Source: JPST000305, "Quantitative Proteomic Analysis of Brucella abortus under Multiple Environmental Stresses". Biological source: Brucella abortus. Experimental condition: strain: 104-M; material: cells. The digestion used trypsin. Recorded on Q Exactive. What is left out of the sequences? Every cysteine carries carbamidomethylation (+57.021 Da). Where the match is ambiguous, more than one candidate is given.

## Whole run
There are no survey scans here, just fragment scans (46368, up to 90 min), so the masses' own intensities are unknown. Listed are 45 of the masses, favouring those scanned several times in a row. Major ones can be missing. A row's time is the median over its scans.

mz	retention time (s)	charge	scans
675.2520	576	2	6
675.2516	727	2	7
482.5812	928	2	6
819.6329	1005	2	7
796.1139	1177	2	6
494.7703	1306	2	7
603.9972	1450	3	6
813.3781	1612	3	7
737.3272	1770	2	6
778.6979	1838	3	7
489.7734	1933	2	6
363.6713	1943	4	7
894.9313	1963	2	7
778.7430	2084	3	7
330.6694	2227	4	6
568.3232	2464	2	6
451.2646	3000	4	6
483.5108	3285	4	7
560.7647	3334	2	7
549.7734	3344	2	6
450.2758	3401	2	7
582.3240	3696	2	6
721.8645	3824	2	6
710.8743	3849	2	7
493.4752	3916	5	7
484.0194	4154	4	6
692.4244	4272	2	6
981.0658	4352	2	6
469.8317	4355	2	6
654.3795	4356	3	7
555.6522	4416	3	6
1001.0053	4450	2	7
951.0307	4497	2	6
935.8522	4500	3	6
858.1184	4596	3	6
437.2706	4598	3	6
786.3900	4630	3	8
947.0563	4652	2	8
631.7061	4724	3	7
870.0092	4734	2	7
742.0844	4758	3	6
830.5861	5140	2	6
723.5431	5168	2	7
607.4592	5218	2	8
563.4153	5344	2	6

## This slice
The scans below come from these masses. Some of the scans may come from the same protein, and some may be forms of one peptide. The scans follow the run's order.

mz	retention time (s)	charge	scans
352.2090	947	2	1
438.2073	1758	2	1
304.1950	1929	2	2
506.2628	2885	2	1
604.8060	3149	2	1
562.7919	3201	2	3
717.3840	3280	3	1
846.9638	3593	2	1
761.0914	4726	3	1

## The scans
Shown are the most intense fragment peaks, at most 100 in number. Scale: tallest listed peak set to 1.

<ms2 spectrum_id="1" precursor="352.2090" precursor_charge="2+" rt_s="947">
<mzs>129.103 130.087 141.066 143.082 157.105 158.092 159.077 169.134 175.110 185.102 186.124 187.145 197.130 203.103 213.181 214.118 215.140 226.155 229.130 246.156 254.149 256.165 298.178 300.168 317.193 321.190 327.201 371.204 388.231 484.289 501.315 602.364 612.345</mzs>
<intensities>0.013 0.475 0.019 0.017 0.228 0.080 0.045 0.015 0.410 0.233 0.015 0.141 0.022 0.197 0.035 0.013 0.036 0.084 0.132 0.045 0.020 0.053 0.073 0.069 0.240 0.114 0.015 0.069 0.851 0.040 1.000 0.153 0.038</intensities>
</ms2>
Assignments: 143.082: int(AA); 158.092: y1-17; 175.110: a2; 187.145: int(TL-28); 197.130: int(TL-18); 203.103: b2; 214.118: int(AAA); 215.140: int(TL); 229.130: y2-17; 246.156: y2; 256.165: int(LAA); 298.178: b3-18; 300.168: y3-17; 317.193: y3; 327.201: int(LAAA); 371.204: y4-17; 388.231: y4; 484.289: y5-17; 501.315: y5; 602.364: y6
Putative peptide: TTLAAAR - 99%
Protein: Large-conductance mechanosensitive channel (mscL, Q57F40)

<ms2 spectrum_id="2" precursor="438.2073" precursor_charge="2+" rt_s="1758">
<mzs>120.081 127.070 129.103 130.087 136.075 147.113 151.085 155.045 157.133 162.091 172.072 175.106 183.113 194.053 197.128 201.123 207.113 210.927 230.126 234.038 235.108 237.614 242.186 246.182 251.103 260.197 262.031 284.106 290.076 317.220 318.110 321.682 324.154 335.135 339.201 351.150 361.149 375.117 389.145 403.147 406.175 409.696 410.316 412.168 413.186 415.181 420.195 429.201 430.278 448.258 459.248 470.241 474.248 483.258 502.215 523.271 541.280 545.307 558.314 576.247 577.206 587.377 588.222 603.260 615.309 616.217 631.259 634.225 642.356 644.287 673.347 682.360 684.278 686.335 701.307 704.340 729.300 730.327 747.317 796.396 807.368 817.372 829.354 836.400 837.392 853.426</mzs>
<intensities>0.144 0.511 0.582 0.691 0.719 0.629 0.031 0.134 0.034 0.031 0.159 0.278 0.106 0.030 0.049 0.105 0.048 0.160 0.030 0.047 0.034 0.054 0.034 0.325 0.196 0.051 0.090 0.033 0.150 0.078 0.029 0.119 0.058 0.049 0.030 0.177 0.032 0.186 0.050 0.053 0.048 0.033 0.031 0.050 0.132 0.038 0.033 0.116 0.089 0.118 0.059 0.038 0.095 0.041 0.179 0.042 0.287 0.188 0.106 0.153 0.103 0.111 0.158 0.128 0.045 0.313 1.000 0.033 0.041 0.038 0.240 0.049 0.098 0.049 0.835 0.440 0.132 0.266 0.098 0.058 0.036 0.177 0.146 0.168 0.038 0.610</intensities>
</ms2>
Assignments: no assignments
Putative peptide: none found

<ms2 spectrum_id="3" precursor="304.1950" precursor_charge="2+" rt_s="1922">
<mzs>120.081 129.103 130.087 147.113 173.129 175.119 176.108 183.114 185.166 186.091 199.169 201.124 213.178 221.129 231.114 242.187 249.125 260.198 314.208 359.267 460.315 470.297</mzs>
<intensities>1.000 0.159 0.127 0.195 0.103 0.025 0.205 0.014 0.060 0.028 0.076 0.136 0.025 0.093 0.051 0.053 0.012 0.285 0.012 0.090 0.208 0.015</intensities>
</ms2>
Assignments: no assignments
Putative peptide: no peptide assigned

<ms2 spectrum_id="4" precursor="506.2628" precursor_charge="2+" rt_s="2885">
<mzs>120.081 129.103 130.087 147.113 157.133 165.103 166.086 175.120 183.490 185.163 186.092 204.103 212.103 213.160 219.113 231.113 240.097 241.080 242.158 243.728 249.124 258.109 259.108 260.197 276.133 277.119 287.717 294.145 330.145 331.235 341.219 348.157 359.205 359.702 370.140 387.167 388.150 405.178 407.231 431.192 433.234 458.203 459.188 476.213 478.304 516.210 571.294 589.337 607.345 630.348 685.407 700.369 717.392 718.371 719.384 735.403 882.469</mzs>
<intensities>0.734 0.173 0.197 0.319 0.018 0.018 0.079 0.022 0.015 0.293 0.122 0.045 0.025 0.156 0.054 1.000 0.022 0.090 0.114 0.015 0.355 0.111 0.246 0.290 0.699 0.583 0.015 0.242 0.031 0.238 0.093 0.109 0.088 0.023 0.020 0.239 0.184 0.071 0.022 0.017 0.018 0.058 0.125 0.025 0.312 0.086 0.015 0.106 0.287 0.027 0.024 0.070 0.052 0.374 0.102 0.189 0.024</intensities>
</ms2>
Assignments: 120.081: Imm-F; 129.103: y1-18; 130.087: y1-17; 147.113: y1; 219.113: int(FA); 240.097: int(QE-18); 249.124: a2; 258.109: int(QE); 259.108: b2-18; 260.197: y2; 276.133: int(FQ); 277.119: b2; 330.145: int(EFA-18); 331.235: y3; 348.157: int(EFA); 359.205: y6-18^2; 387.167: b3-18; 388.150: b3-17; 405.178: b3; 476.213: int(QEFA); 478.304: y4; 516.210: b4-18; 589.337: y5-18; 607.345: y5; 717.392: y6-18; 735.403: y6; 882.469: y7
Putative peptide: EFQEFALK - 99%
Protein: Large-conductance mechanosensitive channel (mscL, Q57F40)

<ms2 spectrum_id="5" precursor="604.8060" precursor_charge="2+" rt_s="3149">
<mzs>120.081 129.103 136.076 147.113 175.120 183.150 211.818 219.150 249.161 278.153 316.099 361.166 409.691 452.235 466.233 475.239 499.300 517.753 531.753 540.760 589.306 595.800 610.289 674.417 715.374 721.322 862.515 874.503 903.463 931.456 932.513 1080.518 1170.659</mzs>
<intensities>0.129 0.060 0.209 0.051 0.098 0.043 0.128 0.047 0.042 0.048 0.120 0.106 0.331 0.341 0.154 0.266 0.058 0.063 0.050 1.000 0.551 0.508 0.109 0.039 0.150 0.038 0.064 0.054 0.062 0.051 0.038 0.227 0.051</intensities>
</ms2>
Assignments: no assignments
Putative peptide: unassigned

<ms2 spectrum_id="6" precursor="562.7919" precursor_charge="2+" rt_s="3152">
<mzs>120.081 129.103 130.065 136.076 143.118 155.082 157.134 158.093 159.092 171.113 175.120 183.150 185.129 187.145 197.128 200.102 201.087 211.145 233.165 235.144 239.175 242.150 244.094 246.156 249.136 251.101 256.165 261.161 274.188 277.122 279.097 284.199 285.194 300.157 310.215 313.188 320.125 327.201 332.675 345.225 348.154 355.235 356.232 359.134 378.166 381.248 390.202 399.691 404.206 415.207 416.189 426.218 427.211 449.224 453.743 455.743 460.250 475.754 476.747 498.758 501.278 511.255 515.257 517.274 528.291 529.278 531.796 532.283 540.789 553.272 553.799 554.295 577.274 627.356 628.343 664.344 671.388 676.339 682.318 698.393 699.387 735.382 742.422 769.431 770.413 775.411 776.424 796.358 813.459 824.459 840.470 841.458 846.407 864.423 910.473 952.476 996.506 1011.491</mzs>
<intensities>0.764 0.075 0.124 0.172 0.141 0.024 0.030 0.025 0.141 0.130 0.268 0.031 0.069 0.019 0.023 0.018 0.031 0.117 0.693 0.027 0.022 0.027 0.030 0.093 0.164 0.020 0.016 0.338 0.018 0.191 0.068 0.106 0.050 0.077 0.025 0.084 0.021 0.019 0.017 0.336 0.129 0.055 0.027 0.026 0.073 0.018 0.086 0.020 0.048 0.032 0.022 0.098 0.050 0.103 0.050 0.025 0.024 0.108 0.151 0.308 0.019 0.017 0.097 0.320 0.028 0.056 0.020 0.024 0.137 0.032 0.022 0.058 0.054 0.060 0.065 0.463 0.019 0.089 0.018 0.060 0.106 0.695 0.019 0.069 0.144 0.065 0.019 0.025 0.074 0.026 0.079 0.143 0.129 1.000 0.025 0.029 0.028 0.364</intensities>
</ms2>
Assignments: 120.081: Imm-F; 143.118: int(AV-28); 158.093: y1-17; 171.113: int(AV); 175.120: y1; 201.087: int(EA); 233.165: a2; 244.094: int(GDA); 261.161: b2; 274.188: y2; 320.125: int(FGD); 332.675: y6^2; 345.225: y3; 348.154: int(FEA); 390.202: b3; 460.250: y4; 517.274: y5; 664.344: y6; 735.382: y7; 846.407: y8-18; 864.423: y8; 1011.491: y9
Putative peptide: IFEAFGDAVR - 99%
Protein: gamma-glutamyl-gamma-aminobutyrate hydrolase (BruAb2_0252, Q579J6)

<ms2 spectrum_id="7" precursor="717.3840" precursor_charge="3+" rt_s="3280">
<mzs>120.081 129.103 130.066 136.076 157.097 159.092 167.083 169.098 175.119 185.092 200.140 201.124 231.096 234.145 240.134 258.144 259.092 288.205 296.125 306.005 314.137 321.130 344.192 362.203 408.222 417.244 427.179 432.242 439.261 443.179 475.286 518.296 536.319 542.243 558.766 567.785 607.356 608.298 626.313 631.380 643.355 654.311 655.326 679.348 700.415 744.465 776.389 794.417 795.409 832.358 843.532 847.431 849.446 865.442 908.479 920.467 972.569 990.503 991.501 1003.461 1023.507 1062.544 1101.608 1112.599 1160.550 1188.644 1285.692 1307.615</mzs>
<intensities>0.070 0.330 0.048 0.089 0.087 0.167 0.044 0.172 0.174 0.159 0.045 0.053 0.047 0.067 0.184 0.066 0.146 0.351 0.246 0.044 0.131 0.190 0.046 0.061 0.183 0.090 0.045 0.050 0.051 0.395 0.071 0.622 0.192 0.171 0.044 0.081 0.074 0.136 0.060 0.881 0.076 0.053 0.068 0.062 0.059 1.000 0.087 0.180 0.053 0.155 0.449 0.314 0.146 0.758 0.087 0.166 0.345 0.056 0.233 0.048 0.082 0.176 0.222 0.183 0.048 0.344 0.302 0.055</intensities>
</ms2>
Assignments: 157.097: int(PS-28); 167.083: int(PS-18); 169.098: int(PA); 175.119: y1; 185.092: int(PS); 200.140: int(AK); 231.096: a2; 240.134: int(APA); 259.092: b2; 288.205: y2; 296.125: int(PSE-18); 314.137: int(PSE); 408.222: int(PAPAA); 417.244: y3; 443.179: int(PSEE); 518.296: y4; 542.243: int(PSEEV); 608.298: b6-18; 626.313: b6; 631.380: y5; 643.355: y11^2; 654.311: b13^2; 744.465: y6; 776.389: b8-18; 794.417: b8; 843.532: y7; 847.431: b9-18; 865.442: b9; 972.569: y8; 1101.608: y9; 1160.550: b12-18; 1188.644: y10; 1285.692: y11; 1307.615: b13
Putative peptide: EEAKPAPAAPSEEVLLTEIR - 99%
Protein: Large-conductance mechanosensitive channel (mscL, Q57F40)

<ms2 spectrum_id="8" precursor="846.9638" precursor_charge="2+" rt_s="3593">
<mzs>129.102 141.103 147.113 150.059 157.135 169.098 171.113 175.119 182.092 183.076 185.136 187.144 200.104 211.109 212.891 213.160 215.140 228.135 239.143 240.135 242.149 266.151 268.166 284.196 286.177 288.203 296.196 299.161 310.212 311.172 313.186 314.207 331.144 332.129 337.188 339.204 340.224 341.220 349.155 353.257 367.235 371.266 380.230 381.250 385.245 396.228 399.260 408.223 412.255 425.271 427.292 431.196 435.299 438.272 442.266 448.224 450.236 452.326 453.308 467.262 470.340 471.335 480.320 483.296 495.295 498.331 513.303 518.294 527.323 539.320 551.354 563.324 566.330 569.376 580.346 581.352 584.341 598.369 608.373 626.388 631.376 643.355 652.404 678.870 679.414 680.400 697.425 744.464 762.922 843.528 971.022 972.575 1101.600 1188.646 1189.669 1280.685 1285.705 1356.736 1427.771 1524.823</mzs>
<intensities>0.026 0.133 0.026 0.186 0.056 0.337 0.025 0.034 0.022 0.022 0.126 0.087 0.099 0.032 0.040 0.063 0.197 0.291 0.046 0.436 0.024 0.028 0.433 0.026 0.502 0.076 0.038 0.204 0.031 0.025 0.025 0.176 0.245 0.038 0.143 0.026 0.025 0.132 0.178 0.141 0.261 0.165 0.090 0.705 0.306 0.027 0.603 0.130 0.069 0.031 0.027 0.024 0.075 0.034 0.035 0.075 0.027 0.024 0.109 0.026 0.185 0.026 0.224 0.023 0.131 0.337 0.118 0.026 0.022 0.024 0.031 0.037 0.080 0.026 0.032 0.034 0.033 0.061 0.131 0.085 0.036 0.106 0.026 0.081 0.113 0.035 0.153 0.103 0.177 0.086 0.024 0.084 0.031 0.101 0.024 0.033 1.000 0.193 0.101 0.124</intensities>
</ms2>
Relative to scan 7, this peptide measures about 457.22 Da lighter. The peaks in common include that scan's y5, y6, y7, y8, y9, y10, y11 and y11^2. Moved by the same mass: that scan's b6 to 169.098 (b2 here), b9 to 408.223 (b5 here).
Assignments: 141.103: a2; 169.098: b2; 175.119: y1; 240.135: int(APA); 266.151: b3; 288.203: y2; 311.172: int(APAA); 337.188: b4; 380.230: a5; 408.223: b5; 427.292: int(VLLT); 518.294: y4; 631.376: y5; 643.355: y11^2; 678.870: y12^2; 744.464: y6; 762.922: y14^2; 843.528: y7; 972.575: y8; 1101.600: y9; 1188.646: y10; 1285.705: y11; 1356.736: y12; 1427.771: y13; 1524.823: y14
Putative peptide: PAPAAPSEEVLLTEIR - 99%
Protein: Large-conductance mechanosensitive channel (mscL, Q57F40)

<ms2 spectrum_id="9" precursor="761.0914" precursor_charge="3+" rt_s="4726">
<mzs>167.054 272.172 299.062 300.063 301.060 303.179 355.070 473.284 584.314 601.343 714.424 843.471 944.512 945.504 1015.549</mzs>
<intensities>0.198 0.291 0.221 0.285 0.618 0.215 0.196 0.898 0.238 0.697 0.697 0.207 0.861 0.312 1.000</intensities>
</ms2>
Assignments: 303.179: y3; 473.284: y5; 584.314: y6-17; 601.343: y6; 714.424: y7; 843.471: y8; 944.512: y9; 1015.549: y10
Putative peptide: GLQELNVALGGTLATEIQGLAGR - 90%
Protein: gamma-glutamyl-gamma-aminobutyrate hydrolase (BruAb2_0252, Q579J6)

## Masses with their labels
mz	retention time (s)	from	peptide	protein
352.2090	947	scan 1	TTLAAAR	mscL
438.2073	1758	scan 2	unassigned	-
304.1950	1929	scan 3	unassigned	-
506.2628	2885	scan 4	EFQEFALK	mscL
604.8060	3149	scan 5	unassigned	-
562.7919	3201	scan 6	IFEAFGDAVR	gamma-glutamyl-gamma-aminobutyrate hydrolase (Q579J6)
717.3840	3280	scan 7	EEAKPAPAAPSEEVLLTEIR	mscL
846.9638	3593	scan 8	PAPAAPSEEVLLTEIR	mscL
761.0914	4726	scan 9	GLQELNVALGGTLATEIQGLAGR	gamma-glutamyl-gamma-aminobutyrate hydrolase (Q579J6)

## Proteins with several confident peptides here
- Scans 1, 4, 7 and 8: 4 peptides of Large-conductance mechanosensitive channel (mscL, Q57F40). These scans cover residues 4-11, 65-71 and 110-129 of its 138 residues.
- Scans 6 and 9: 2 peptides of gamma-glutamyl-gamma-aminobutyrate hydrolase (BruAb2_0252, Q579J6). These scans cover residues 121-143 and 241-250 of its 257 residues.